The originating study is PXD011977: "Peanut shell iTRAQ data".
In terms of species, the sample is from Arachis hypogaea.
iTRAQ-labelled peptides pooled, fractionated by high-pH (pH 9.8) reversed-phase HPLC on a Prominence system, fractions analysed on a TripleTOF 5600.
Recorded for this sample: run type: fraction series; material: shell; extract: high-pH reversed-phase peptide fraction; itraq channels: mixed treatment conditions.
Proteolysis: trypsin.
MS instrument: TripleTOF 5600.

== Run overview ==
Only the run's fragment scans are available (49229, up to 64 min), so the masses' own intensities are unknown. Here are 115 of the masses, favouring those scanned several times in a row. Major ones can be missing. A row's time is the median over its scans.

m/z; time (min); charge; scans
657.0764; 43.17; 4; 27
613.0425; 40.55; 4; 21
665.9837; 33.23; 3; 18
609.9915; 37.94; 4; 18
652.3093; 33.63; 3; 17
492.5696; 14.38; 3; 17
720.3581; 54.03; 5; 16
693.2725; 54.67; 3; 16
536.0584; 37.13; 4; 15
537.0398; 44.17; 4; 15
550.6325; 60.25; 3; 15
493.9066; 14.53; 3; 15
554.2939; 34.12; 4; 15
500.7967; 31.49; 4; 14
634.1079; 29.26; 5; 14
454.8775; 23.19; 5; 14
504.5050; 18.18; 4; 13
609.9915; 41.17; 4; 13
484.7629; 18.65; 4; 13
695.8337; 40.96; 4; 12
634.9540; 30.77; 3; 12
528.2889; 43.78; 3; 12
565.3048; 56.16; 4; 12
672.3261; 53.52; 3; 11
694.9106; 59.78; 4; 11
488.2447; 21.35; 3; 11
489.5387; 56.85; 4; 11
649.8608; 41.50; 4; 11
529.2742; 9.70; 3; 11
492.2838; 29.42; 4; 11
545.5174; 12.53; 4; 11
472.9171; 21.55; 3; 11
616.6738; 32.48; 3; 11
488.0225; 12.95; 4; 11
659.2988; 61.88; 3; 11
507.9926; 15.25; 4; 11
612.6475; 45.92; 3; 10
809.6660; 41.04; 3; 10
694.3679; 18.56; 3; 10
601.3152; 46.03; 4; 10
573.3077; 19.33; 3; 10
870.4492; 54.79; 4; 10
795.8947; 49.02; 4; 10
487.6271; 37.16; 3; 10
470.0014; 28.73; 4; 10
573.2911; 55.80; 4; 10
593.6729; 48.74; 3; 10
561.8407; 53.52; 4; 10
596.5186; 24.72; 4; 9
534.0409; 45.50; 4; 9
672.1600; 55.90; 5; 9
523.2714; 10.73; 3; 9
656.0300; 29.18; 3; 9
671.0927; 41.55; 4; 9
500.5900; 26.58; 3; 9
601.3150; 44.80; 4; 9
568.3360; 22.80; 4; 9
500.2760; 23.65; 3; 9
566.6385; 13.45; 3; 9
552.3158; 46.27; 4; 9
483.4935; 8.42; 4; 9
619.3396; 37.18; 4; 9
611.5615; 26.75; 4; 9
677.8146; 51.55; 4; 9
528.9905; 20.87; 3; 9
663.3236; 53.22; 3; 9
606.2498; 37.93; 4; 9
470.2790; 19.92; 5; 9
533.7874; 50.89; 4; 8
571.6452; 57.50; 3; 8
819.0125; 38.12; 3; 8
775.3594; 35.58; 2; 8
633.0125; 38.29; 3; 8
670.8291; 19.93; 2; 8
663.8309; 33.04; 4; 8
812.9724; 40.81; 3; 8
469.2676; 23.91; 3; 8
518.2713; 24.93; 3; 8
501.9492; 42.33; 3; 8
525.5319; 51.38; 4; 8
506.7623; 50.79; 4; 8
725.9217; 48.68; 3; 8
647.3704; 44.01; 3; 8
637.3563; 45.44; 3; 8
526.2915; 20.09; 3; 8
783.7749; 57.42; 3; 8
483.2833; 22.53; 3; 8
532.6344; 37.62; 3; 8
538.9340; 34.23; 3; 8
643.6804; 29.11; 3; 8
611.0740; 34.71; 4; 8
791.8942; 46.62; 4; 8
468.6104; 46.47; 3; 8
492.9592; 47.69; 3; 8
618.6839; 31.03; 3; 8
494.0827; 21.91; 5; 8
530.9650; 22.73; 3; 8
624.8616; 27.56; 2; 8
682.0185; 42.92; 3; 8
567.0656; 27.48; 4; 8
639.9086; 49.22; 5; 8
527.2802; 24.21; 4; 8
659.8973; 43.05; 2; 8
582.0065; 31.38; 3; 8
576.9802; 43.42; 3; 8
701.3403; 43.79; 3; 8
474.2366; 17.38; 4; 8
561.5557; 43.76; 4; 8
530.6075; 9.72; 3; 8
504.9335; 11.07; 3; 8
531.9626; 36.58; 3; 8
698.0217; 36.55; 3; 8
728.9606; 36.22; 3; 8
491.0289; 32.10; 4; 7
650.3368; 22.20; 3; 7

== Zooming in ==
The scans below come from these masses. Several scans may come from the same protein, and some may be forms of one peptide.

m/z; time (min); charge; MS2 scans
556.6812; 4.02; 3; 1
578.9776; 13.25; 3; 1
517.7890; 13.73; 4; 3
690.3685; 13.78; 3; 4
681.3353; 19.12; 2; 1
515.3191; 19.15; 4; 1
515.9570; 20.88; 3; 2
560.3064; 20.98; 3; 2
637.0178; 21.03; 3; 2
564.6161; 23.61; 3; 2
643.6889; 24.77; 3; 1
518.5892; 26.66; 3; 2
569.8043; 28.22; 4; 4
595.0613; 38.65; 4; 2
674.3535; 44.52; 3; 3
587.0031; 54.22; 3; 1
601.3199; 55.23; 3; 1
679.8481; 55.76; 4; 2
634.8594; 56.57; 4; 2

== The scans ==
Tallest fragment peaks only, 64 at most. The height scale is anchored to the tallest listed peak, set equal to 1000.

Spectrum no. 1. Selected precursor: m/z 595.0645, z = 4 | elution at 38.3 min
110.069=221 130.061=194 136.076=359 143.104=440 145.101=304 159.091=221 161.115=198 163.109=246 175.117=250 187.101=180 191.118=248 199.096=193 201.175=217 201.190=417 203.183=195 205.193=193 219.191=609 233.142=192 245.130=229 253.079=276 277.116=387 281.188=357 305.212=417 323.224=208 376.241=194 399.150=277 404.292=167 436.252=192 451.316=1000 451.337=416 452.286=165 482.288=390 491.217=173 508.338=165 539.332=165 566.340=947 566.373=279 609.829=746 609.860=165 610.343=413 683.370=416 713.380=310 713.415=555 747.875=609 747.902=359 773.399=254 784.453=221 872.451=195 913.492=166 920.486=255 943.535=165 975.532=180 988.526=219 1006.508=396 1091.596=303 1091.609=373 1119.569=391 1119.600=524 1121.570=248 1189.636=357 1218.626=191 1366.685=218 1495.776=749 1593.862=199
Call: [iTRAQ8plex]-AEREESLVFEVAFDK[iTRAQ8plex]
ID confidence: 99%
Fragment matches: 305.212 intact tag, 376.241 b1, 451.316 y1, 566.340 y2, 609.829 b8^2, 683.370 b9^2, 713.415 y3, 747.902 b10^2, 773.399 b4-NH3, 784.453 y4, 988.526 b6-H2O, 1006.508 b6, 1091.596 a7, 1119.600 b7, 1218.626 b8, 1593.862 b11

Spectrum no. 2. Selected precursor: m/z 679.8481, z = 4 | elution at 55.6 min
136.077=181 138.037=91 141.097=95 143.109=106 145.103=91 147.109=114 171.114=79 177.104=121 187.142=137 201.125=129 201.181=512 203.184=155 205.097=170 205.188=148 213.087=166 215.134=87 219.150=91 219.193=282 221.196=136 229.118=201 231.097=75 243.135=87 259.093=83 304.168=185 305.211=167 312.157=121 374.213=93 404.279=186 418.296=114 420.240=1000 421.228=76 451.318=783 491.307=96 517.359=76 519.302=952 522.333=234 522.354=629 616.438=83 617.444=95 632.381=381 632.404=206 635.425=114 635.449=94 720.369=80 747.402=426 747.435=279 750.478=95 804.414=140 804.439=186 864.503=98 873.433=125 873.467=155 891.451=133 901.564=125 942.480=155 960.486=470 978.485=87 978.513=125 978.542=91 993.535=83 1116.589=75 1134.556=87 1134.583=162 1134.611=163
Call: [iTRAQ8plex]-DVLDGSSVGFVETLENDLAK[iTRAQ8plex]
ID confidence: 99%
Fragment matches: 177.104 GF-CO internal, 201.125 LD-CO internal, 205.097 GF internal, 213.087 ET-H2O internal, 229.118 LD internal, 231.097 ET internal, 243.135 LE internal, 304.168 VGF internal, 305.211 intact tag, 420.240 b1, 451.318 y1, 491.307 a2, 519.302 b2, 522.354 y2, 632.381 b3, 635.449 y3, 747.435 b4, 750.478 y4, 804.439 b5, 864.503 y5, 873.467 b6-H2O, 891.451 b6, 960.486 b7-H2O, 978.513 b7, 993.535 y6, 1116.589 b9-H2O, 1134.583 b9

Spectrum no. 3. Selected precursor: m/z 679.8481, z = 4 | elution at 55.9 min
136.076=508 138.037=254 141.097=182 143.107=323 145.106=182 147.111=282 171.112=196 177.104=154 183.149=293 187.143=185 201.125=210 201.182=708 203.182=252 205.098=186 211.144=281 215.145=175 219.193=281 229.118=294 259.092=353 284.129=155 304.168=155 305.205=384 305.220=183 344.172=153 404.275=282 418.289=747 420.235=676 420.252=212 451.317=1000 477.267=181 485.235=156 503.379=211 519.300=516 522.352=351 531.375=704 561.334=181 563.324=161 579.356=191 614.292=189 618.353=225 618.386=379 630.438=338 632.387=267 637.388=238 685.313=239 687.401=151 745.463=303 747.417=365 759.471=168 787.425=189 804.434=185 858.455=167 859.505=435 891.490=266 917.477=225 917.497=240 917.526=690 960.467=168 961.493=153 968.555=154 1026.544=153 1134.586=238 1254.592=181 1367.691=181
The same precursor as scan 2 and at about the same time. The peaks in common include scan 2's b1, b2, b3, b4, b5, b9, y1 and y2.
Call: [iTRAQ8plex]-DVLDGSSVGFVETLENDLAK[iTRAQ8plex]
ID confidence: 90%
Fragment matches: 304.168 VGF internal, 420.235 b1, 451.317 y1, 519.300 b2, 522.352 y2, 632.387 b3, 747.417 b4, 804.434 b5, 960.467 b7-H2O, 1134.586 b9

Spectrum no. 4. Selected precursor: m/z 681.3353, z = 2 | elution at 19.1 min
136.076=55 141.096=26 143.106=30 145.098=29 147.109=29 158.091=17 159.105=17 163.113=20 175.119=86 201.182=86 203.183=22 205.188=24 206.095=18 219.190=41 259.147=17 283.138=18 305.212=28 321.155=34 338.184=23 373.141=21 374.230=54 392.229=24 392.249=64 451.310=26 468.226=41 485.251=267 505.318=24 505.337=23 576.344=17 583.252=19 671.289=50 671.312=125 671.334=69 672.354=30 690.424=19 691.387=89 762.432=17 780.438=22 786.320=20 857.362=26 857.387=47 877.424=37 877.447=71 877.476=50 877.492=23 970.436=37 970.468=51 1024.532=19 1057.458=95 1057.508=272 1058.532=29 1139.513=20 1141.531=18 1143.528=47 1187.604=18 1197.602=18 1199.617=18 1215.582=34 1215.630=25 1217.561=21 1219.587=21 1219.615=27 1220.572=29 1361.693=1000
Call: [iTRAQ8plex]-SLADADFYR
ID confidence: 99%
Fragment matches: 136.076 imm Y, 158.091 y1-NH3, 175.119 y1, 305.212 intact tag, 321.155 y2-NH3, 338.184 y2, 373.141 ADAD internal, 392.249 b1, 468.226 y3-NH3, 485.251 y3, 505.337 b2, 576.344 b3, 583.252 y4-NH3, 671.312 y5, 672.354 prec-H2O^2, 691.387 b4, 762.432 b5, 786.320 y6, 857.387 y7, 877.447 b6, 970.468 y8, 1024.532 b7, 1187.604 b8, 1361.693 prec

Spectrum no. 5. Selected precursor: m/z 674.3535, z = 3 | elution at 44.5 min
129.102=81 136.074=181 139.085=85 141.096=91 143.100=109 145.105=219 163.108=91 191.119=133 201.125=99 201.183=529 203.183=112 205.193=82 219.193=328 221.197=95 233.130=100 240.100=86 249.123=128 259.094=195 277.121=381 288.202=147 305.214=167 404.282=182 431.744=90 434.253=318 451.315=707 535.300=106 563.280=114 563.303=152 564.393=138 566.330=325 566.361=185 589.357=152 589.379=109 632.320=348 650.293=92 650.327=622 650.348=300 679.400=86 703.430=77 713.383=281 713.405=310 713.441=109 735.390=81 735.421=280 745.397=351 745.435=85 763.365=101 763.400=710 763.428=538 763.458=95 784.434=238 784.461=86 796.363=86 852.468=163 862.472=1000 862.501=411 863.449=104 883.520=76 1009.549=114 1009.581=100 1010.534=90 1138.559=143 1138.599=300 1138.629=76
Compared with scan 1, the neutral mass is about 356.19 Da lighter. Recurring here: scan 1's y1, y2, y3 and y4. Moved by the same mass: that scan's b6 to 650.327 (b3 here), b7 to 763.400 (b4 here).
Call: [iTRAQ8plex]-EESLVFEVAFDK[iTRAQ8plex]
ID confidence: 99%
Fragment matches: 201.125 SL internal, 249.123 FE-CO internal, 277.121 FE internal, 305.214 intact tag, 434.253 b1, 451.315 y1, 535.300 a2, 563.303 b2, 566.330 y2, 632.320 b3-H2O, 650.327 b3, 713.405 y3, 735.421 a4, 745.397 b4-H2O, 763.400 b4, 784.461 y4, 862.472 b5, 883.520 y5, 1009.549 b6, 1138.599 b7

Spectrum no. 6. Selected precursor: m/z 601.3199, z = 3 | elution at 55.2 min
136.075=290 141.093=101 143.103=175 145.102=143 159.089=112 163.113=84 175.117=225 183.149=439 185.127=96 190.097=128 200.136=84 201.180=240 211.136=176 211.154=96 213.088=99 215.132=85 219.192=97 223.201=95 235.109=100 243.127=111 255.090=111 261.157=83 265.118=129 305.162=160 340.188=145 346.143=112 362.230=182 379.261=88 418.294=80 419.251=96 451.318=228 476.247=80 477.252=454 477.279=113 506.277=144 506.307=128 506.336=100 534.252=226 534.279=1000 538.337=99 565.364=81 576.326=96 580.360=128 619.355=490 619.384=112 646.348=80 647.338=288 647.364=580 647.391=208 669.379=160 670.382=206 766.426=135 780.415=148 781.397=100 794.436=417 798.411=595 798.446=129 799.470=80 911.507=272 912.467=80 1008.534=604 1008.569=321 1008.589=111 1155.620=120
Call: [iTRAQ8plex]-GDGIFPIEYALFR
ID confidence: 99%
Fragment matches: 136.075 imm Y, 175.117 y1, 185.127 AL internal, 235.109 YA internal, 261.157 IF internal, 305.162 y2-NH3, 340.188 PIE internal, 362.230 b1, 477.252 b2, 506.277 a3, 506.307 y4, 534.279 b3, 647.364 b4, 669.379 y5, 766.426 a5, 780.415 y6-H2O, 781.397 y6-NH3, 794.436 b5, 798.411 y6, 911.507 y7, 1008.534 y8, 1155.620 y9

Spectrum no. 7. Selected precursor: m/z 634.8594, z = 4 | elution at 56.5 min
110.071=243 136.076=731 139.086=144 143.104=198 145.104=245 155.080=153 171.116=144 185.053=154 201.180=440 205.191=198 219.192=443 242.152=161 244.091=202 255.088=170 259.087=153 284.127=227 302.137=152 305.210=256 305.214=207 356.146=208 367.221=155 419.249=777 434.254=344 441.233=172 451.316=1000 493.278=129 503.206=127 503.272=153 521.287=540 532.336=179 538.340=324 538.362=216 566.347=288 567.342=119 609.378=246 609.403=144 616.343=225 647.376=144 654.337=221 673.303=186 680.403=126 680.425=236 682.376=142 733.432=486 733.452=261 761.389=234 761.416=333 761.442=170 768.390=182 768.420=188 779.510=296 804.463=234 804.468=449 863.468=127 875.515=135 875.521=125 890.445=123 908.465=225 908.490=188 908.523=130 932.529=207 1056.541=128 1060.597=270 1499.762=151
Call: [iTRAQ8plex]-ESIVAAGAGLALVDSVVAASK[iTRAQ8plex]
ID confidence: 99%
Fragment matches: 242.152 VAA internal, 284.127 VDS-H2O internal, 302.137 VDS internal, 305.210 intact tag, 434.254 b1, 451.316 y1, 493.278 a2, 503.272 b2-H2O, 521.287 b2, 538.340 y2, 609.378 y3, 616.343 b3-H2O, 680.425 y4, 733.432 b4, 779.510 y5, 804.468 b5, 875.515 b6, 932.529 b7, 1060.597 b9

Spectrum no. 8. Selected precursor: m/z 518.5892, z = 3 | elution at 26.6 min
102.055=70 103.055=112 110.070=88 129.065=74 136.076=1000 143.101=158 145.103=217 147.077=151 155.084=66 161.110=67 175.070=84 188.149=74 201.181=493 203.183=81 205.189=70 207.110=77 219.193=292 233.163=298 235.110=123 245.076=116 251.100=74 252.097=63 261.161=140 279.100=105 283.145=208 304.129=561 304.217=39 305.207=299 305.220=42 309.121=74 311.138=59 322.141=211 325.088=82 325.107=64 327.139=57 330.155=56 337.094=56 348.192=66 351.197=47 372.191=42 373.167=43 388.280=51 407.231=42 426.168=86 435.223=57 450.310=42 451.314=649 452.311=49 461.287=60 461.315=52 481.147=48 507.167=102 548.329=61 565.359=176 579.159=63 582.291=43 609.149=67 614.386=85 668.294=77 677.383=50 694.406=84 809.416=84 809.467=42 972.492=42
Call: SSFLFYDENK[iTRAQ8plex]
ID confidence: 99%
Fragment matches: 102.055 imm E, 136.076 imm Y, 147.077 a2, 175.070 b2, 304.129 b3-H2O, 305.207 intact tag, 322.141 b3, 348.192 SFL internal, 407.231 a4, 426.168 FYD internal, 435.223 b4, 451.314 y1, 452.311 y1+i, 548.329 y2-NH3, 565.359 y2, 582.291 b5, 677.383 y3-NH3, 694.406 y3, 809.416 y4, 972.492 y5

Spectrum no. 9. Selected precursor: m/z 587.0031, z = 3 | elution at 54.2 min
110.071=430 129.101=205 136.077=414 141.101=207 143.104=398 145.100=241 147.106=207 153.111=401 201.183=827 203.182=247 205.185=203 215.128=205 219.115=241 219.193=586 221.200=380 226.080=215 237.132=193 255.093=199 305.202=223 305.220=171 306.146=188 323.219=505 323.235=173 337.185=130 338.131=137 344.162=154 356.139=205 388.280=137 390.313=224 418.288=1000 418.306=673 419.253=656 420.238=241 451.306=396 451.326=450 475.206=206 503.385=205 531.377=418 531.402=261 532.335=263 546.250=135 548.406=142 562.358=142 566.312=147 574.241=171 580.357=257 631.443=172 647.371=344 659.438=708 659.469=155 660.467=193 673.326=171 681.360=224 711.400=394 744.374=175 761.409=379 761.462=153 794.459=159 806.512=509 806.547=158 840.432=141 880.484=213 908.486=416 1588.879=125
Call: [iTRAQ8plex]-LLQFLEMEK[iTRAQ8plex]
ID confidence: 99%
Fragment matches: 390.313 a1, 418.288 b1, 451.326 y1, 503.385 a2, 531.377 b2, 562.358 y2-H2O, 580.357 y2, 631.443 a3, 659.438 b3, 711.400 y3, 806.512 b4, 840.432 y4

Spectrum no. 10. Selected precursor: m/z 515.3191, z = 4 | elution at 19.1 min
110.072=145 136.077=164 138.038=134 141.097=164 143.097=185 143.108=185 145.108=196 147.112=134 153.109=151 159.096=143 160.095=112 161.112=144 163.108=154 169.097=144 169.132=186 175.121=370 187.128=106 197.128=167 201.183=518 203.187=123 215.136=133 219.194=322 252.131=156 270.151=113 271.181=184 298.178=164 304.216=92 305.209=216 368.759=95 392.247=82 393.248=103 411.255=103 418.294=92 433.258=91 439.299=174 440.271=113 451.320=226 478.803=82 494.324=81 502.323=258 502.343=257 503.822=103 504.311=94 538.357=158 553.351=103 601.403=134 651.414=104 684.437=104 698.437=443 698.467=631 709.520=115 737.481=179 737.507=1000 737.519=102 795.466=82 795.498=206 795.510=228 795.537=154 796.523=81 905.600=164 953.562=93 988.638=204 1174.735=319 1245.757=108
Call: [iTRAQ8plex]-K[iTRAQ8plex]PATVSAPPVTLLR
ID confidence: 99%
Fragment matches: 175.121 y1, 271.181 y2-NH3, 298.178 PVT internal, 305.209 intact tag, 411.255 PVTL internal, 502.343 y4, 503.822 b4^2, 553.351 b5^2, 601.403 y5, 698.467 y6, 709.520 a1, 737.519 b1, 795.510 y7, 796.523 y7+i, 905.600 b3, 953.562 y9, 988.638 b4-H2O, 1174.735 b6-H2O, 1245.757 b7-H2O

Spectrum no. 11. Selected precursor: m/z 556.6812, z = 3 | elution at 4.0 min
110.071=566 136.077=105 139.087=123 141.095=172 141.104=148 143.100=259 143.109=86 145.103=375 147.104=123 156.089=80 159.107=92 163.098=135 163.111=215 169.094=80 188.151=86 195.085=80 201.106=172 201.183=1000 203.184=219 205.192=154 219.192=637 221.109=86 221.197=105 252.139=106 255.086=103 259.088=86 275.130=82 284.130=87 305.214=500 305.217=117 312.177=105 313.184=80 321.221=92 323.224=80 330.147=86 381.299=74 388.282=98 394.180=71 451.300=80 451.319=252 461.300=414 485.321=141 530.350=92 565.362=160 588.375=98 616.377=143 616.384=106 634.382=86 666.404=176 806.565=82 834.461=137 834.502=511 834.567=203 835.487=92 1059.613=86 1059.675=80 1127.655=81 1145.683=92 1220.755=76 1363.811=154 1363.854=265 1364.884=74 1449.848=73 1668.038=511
Call: [iTRAQ8plex]-PK[iTRAQ8plex]PATNK[iTRAQ8plex]
ID confidence: 85%
Fragment matches: 305.214 intact tag, 451.319 y1, 565.362 y2, 666.404 y3, 806.565 a2, 834.502 y5, 834.567 b2

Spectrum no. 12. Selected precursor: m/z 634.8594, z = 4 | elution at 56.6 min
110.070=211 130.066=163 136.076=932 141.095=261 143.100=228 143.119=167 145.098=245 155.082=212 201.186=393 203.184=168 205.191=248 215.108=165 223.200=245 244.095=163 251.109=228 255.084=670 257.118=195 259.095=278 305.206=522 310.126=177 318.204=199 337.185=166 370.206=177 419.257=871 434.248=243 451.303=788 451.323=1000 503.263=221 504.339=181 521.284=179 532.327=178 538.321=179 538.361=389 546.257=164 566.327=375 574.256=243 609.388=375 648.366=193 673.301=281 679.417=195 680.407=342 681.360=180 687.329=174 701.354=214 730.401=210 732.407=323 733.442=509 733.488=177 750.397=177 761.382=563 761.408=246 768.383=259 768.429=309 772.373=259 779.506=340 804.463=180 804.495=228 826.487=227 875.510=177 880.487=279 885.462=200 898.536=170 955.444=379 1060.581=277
The same precursor as scan 7 and at about the same time. Recurring here: that scan's b2, b4, b5, b6, b9, y1, y3 and y5.
Call: [iTRAQ8plex]-ESIVAAGAGLALVDSVVAASK[iTRAQ8plex]
ID confidence: 99%
Fragment matches: 305.206 y3^2, 434.248 b1, 451.323 y1, 503.263 b2-H2O, 521.284 b2, 538.361 y2, 609.388 y3, 680.407 y4, 733.442 b4, 779.506 y5, 804.463 b5, 875.510 b6, 1060.581 b9

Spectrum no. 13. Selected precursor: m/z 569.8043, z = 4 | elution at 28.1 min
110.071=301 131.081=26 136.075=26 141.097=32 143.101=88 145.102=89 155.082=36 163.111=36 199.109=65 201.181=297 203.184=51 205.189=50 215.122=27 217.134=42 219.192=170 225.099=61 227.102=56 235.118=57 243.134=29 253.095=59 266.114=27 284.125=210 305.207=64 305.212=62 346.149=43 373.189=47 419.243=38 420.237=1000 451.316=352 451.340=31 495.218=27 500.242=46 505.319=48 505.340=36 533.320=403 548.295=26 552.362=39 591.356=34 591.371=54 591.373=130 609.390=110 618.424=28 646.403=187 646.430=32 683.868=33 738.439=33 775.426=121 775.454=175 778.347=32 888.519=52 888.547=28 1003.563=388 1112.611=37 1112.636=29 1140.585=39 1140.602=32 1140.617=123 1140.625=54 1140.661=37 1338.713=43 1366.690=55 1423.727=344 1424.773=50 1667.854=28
Call: [iTRAQ8plex]-DILEIDHPEGPFGTK[iTRAQ8plex]
ID confidence: 99%
Fragment matches: 110.071 imm H, 155.082 GP internal, 199.109 PE-CO internal, 225.099 DH-CO internal, 227.102 PE internal, 235.118 HP internal, 243.134 LE internal, 253.095 DH internal, 266.114 PEG-H2O internal, 284.125 PEG internal, 305.212 intact tag, 420.237 b1, 451.316 y1, 495.218 EIDH internal, 505.319 a2, 533.320 b2, 552.362 y2, 591.373 y3-H2O, 609.390 y3, 618.424 a3, 646.403 b3, 683.868 b9^2, 738.439 y4-H2O, 775.454 b4, 888.547 b5, 1003.563 b6, 1112.611 a7, 1140.617 b7, 1338.713 a9, 1366.690 b9, 1423.727 b10, 1667.854 b12

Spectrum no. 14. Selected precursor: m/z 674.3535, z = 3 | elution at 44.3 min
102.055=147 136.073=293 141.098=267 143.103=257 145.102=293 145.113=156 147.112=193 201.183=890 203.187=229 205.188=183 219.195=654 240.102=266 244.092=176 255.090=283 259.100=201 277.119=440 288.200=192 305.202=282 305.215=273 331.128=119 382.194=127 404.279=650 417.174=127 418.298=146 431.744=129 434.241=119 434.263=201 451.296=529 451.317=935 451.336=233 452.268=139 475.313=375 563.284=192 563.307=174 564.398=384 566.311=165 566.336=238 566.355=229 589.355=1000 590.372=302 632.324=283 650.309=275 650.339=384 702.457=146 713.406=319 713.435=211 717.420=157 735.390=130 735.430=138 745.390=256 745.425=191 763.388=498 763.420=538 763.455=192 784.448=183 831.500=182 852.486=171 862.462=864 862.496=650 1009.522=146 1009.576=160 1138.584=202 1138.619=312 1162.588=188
Same precursor as scan 5 and at about the same time. The peaks in common include that scan's b1, b2, b3, b7, y1, y2, y3 and y4.
Call: [iTRAQ8plex]-EESLVFEVAFDK[iTRAQ8plex]
ID confidence: 99%
Fragment matches: 102.055 imm E, 305.215 intact tag, 434.263 b1, 451.317 y1, 563.307 b2, 566.336 y2, 632.324 b3-H2O, 650.339 b3, 713.406 y3, 735.430 a4, 745.390 b4-H2O, 763.420 b4, 784.448 y4, 862.496 b5, 1009.576 b6, 1138.584 b7

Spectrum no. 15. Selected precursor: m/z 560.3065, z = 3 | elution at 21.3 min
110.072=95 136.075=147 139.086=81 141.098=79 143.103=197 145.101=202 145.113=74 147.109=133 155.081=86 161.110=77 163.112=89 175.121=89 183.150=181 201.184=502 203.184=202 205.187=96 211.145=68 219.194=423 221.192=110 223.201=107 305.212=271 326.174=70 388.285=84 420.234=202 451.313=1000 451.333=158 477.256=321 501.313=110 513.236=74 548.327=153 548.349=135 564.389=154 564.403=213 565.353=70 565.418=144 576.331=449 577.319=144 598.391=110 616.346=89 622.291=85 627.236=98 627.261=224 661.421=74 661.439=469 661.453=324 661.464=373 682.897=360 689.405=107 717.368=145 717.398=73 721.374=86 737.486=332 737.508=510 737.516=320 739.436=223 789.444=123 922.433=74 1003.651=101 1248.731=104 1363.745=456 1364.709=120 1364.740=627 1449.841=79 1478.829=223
Call: [iTRAQ8plex]-DGVITTATDLNVR
ID confidence: 90%
Fragment matches: 175.121 y1, 305.212 intact tag, 420.234 b1, 477.256 b2, 501.313 y4, 548.327 a3, 576.331 b3, 616.346 y5, 661.421 a4, 689.405 b4, 717.398 y6

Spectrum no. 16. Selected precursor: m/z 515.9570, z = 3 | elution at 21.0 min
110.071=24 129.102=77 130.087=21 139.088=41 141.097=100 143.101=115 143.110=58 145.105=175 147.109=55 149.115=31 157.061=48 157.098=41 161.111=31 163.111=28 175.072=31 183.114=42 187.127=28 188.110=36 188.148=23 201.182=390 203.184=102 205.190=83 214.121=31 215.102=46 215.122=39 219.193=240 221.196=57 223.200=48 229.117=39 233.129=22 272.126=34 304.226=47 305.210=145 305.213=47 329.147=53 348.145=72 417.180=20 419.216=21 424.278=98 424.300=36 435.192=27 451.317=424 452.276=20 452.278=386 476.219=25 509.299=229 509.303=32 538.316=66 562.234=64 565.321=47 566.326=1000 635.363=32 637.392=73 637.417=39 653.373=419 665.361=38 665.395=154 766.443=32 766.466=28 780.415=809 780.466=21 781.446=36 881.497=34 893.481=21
Call: [iTRAQ8plex]-FGGVDLSDK[iTRAQ8plex]
ID confidence: 99%
Fragment matches: 129.102 GV-CO internal, 157.098 GV internal, 214.121 GGV internal, 215.102 VD internal, 229.117 DL internal, 272.126 GVD internal, 305.213 intact tag, 329.147 GGVD internal, 424.278 a1, 451.317 y1, 452.278 b1, 509.303 b2, 538.316 a3, 566.326 b3, 635.363 y3-H2O, 637.392 a4, 653.373 y3, 665.395 b4, 766.466 y4, 780.415 b5, 881.497 y5, 893.481 b6

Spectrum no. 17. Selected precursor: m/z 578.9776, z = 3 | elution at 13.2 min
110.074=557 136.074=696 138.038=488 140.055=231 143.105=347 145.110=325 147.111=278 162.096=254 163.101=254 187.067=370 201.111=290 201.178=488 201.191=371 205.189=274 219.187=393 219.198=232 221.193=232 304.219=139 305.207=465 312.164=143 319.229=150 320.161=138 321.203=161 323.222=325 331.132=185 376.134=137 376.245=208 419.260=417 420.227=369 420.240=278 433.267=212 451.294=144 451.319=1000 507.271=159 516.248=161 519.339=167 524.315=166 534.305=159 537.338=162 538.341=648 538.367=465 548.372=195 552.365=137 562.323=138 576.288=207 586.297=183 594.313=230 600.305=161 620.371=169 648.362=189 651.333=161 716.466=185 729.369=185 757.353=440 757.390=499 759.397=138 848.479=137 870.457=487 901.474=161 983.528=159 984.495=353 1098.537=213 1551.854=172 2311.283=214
Call: [iTRAQ8plex]-N[Deamidated]SSYLNNVSK[iTRAQ8plex]
ID confidence: 98%
Fragment matches: 136.074 imm Y, 376.245 y4^2, 420.240 b1, 433.267 y5^2, 451.319 y1, 507.271 b2, 538.341 y2, 562.323 y7-H2O^2, 576.288 b3-H2O, 594.313 b3, 620.371 y3-NH3, 729.369 a4, 757.353 b4, 848.479 y5-NH3, 870.457 b5, 984.495 b6, 1098.537 b7

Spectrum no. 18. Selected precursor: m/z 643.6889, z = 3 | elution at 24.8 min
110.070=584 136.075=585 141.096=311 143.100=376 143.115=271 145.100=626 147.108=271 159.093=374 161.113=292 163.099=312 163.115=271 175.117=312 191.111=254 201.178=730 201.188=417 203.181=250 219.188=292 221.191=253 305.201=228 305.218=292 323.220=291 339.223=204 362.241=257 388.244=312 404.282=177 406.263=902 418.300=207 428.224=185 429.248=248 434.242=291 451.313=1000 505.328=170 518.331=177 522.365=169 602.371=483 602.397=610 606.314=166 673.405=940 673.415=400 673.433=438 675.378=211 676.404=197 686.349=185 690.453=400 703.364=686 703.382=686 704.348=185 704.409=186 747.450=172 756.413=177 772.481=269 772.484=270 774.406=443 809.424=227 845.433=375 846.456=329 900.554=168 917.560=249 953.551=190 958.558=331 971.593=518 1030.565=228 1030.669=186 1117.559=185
Call: [iTRAQ8plex]-TPVAVQALAAPSSISGR
ID confidence: 99%
Fragment matches: 175.117 y1, 406.263 b1, 602.371 b3, 606.314 y6, 673.415 b4, 686.349 y7-NH3, 703.382 y7, 756.413 y8-H2O, 772.484 b5, 774.406 y8, 845.433 y9, 900.554 b6, 953.551 b7-H2O, 958.558 y10, 971.593 b7

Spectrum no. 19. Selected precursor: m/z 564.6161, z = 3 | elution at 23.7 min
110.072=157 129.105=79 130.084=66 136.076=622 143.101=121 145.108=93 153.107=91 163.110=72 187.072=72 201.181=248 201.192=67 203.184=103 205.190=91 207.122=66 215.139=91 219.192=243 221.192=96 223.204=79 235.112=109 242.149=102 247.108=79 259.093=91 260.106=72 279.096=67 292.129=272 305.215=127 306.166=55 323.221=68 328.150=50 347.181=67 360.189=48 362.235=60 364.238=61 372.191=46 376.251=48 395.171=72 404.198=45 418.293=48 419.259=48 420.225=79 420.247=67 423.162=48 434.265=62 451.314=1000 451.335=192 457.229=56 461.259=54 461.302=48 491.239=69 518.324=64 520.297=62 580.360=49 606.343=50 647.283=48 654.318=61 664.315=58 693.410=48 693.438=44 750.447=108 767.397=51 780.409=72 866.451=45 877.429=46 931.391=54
Call: YAGMLQYDGELK[iTRAQ8plex]
ID confidence: 99%
Fragment matches: 136.076 imm Y, 235.112 b2, 260.106 AGM internal, 292.129 b3, 305.215 intact tag, 395.171 a4, 423.162 b4, 451.314 y1, 647.283 b6-NH3, 664.315 b6, 693.438 y3, 750.447 y4

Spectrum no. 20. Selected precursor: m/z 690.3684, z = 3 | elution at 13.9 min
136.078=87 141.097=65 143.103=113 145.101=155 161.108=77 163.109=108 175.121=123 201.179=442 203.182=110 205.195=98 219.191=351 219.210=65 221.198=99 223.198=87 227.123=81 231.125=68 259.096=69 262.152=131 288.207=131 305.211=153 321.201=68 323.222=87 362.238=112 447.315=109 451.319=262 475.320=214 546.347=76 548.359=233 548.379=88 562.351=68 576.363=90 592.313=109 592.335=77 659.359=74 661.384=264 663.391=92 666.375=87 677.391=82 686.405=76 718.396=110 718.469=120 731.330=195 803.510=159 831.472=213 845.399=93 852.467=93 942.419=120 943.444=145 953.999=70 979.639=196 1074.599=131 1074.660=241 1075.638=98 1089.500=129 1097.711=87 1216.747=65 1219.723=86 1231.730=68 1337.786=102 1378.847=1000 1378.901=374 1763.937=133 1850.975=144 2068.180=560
Call: [iTRAQ8plex]-K[iTRAQ8plex]IEFPNPNEESR as its M+1 isotope
ID confidence: 90%
Fragment matches: 175.121 y1, 262.152 y2, 305.211 intact tag, 731.330 y6, 845.399 y7, 942.419 y8, 979.639 b3, 1089.500 y9, 1337.786 b6

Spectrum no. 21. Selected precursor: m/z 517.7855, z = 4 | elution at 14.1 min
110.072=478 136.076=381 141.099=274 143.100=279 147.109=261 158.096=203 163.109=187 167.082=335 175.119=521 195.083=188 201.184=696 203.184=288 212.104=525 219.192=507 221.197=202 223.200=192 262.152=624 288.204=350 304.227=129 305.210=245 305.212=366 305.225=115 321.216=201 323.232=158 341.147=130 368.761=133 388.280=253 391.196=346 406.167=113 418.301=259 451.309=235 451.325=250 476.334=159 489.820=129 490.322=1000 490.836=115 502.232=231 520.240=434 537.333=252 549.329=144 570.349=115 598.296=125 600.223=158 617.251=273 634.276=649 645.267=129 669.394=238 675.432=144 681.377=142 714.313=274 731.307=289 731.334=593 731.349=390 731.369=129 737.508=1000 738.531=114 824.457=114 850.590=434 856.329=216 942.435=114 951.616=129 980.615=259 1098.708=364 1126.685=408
Call: [iTRAQ8plex]-K[iTRAQ8plex]IEFPNPNEESR
ID confidence: 99%
Fragment matches: 158.096 y1-NH3, 175.119 y1, 262.152 y2, 305.212 intact tag, 341.147 PNE internal, 391.196 y3, 490.322 b3^2, 502.232 y4-H2O, 520.240 y4, 617.251 y5-NH3, 634.276 y5, 669.394 b6^2, 714.313 y6-NH3, 731.334 y6, 737.508 b1, 850.590 b2, 942.435 y8, 951.616 a3, 1098.708 a4, 1126.685 b4

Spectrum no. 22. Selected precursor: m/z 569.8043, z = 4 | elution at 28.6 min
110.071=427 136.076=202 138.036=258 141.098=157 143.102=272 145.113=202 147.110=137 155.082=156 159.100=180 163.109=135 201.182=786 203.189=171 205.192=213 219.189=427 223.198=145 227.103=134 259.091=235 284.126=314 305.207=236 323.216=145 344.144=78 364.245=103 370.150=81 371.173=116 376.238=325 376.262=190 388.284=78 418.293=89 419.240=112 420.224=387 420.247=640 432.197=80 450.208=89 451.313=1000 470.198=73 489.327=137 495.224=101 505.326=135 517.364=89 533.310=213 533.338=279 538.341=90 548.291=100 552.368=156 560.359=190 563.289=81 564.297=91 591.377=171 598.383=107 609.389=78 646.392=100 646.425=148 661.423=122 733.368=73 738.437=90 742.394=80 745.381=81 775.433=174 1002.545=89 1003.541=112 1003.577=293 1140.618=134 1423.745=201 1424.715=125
The same precursor as scan 13 and at about the same time. Recurring here: that scan's b2, b3, b6, b7, b10, y1, y2 and y3.
Call: [iTRAQ8plex]-DILEIDHPEGPFGTK[iTRAQ8plex]
ID confidence: 99%
Fragment matches: 110.071 imm H, 284.126 PEG internal, 305.207 y3^2, 420.247 b1, 451.313 y1, 495.224 EIDH internal, 505.326 a2, 533.310 b2, 552.368 y2, 591.377 y3-H2O, 609.389 y3, 646.392 b3, 738.437 y4-H2O, 742.394 y11-H2O^2, 775.433 b4, 1003.577 b6, 1140.618 b7, 1423.745 b10

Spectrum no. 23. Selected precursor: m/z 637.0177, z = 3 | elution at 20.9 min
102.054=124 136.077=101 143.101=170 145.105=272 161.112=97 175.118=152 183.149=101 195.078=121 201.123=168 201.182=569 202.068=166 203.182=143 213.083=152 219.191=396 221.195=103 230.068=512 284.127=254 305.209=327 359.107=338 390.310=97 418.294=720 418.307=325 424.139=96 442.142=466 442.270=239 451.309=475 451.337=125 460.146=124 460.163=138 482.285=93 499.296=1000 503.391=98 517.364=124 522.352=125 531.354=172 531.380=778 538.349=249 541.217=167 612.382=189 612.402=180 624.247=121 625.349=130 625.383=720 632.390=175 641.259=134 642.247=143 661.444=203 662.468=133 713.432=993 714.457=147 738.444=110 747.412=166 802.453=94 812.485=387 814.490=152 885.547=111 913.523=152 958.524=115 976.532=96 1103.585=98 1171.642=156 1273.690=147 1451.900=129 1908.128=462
Call: [iTRAQ8plex]-LLPADAGNDLSSK[iTRAQ8plex]
ID confidence: 99%
Fragment matches: 284.127 PAD internal, 305.209 intact tag, 390.310 a1, 418.294 b1, 451.309 y1, 503.391 a2, 531.380 b2, 538.349 y2, 625.383 y3, 738.444 y4, 814.490 b5, 885.547 b6, 1171.642 b9
Probable second peptide in the scan: [iTRAQ8plex]-IVDDQTISVDGK[iTRAQ8plex]PIK[iTRAQ8plex] (4+, m/z 635.87): 517.364 b2, 632.390 b3, 661.444 y3, 747.412 b4, 976.532 b6, 1451.900 y8

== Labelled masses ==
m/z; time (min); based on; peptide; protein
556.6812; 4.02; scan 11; [iTRAQ8plex]-PK[iTRAQ8plex]PATNK[iTRAQ8plex]; Tyrosinase copper-binding domain-containing protein (A0A444ZWV1)
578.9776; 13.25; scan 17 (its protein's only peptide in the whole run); [iTRAQ8plex]-N[Deamidated]SSYLNNVSK[iTRAQ8plex]; accD2 (rests on one peptide)
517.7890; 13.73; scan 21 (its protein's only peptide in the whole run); [iTRAQ8plex]-K[iTRAQ8plex]IEFPNPNEESR; AAA+ ATPase domain-containing protein (A0A445DL53) (rests on one peptide)
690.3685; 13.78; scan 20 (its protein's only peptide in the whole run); [iTRAQ8plex]-K[iTRAQ8plex]IEFPNPNEESR as its M+1 isotope; AAA+ ATPase domain-containing protein (A0A445DL53) (rests on one peptide)
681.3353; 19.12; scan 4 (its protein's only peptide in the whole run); [iTRAQ8plex]-SLADADFYR; Band 7 domain-containing protein (A0A445DNM7) (rests on one peptide)
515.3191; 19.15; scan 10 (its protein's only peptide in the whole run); [iTRAQ8plex]-K[iTRAQ8plex]PATVSAPPVTLLR; G-patch domain-containing protein (A0A444ZHL7) (rests on one peptide)
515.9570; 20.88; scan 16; [iTRAQ8plex]-FGGVDLSDK[iTRAQ8plex]; a variant or close relative of Tyrosinase copper-binding domain-containing protein (A0A444ZWV1)
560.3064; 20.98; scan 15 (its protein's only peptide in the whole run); [iTRAQ8plex]-DGVITTATDLNVR; Miraculin (A0A444YYM6) (rests on one peptide)
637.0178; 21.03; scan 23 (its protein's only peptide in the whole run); [iTRAQ8plex]-LLPADAGNDLSSK[iTRAQ8plex]; Aspergillus nuclease S1 (A0A445D038) (rests on one peptide)
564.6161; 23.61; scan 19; YAGMLQYDGELK[iTRAQ8plex]; 2,3-bisphosphoglycerate-independent phosphoglycerate mutase (A0A445DE35)
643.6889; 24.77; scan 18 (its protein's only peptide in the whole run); [iTRAQ8plex]-TPVAVQALAAPSSISGR; SP-RING-type domain-containing protein (A0A445D722) (rests on one peptide)
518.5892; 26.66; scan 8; SSFLFYDENK[iTRAQ8plex]; Tyrosinase copper-binding domain-containing protein (A0A444ZWV1)
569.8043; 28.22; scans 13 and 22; [iTRAQ8plex]-DILEIDHPEGPFGTK[iTRAQ8plex]; Cytochrome c oxidase subunit 5b-2 (A0A445BQC1)
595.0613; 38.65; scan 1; [iTRAQ8plex]-AEREESLVFEVAFDK[iTRAQ8plex]; Tyrosinase copper-binding domain-containing protein (A0A444ZWV1)
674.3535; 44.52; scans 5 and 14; [iTRAQ8plex]-EESLVFEVAFDK[iTRAQ8plex]; Tyrosinase copper-binding domain-containing protein (A0A444ZWV1)
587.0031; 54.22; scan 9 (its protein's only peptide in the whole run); [iTRAQ8plex]-LLQFLEMEK[iTRAQ8plex]; Beta-adaptin-like protein (A0A445B4A4) (rests on one peptide)
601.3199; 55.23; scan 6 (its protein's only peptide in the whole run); [iTRAQ8plex]-GDGIFPIEYALFR; glucan endo-1,3-beta-D-glucosidase (A0A444ZBW6) (rests on one peptide)
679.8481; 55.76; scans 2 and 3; [iTRAQ8plex]-DVLDGSSVGFVETLENDLAK[iTRAQ8plex]; 2,3-bisphosphoglycerate-independent phosphoglycerate mutase (A0A445DE35)
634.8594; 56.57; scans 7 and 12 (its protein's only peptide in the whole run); [iTRAQ8plex]-ESIVAAGAGLALVDSVVAASK[iTRAQ8plex]; Histone deacetylase domain-containing protein (A0A444ZXT9) (rests on one peptide)

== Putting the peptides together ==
- Scans 1, 5, 8, 11, 14 and 16: 5 peptides of Tyrosinase copper-binding domain-containing protein (Ahy_B03g063277, A0A444ZWV1) or of its close relatives.
- Scans 2, 3 and 19: 2 peptides of 2,3-bisphosphoglycerate-independent phosphoglycerate mutase (Ahy_A04g018609, A0A445DE35). These scans cover residues 172-191 and 316-327 of its 560 residues.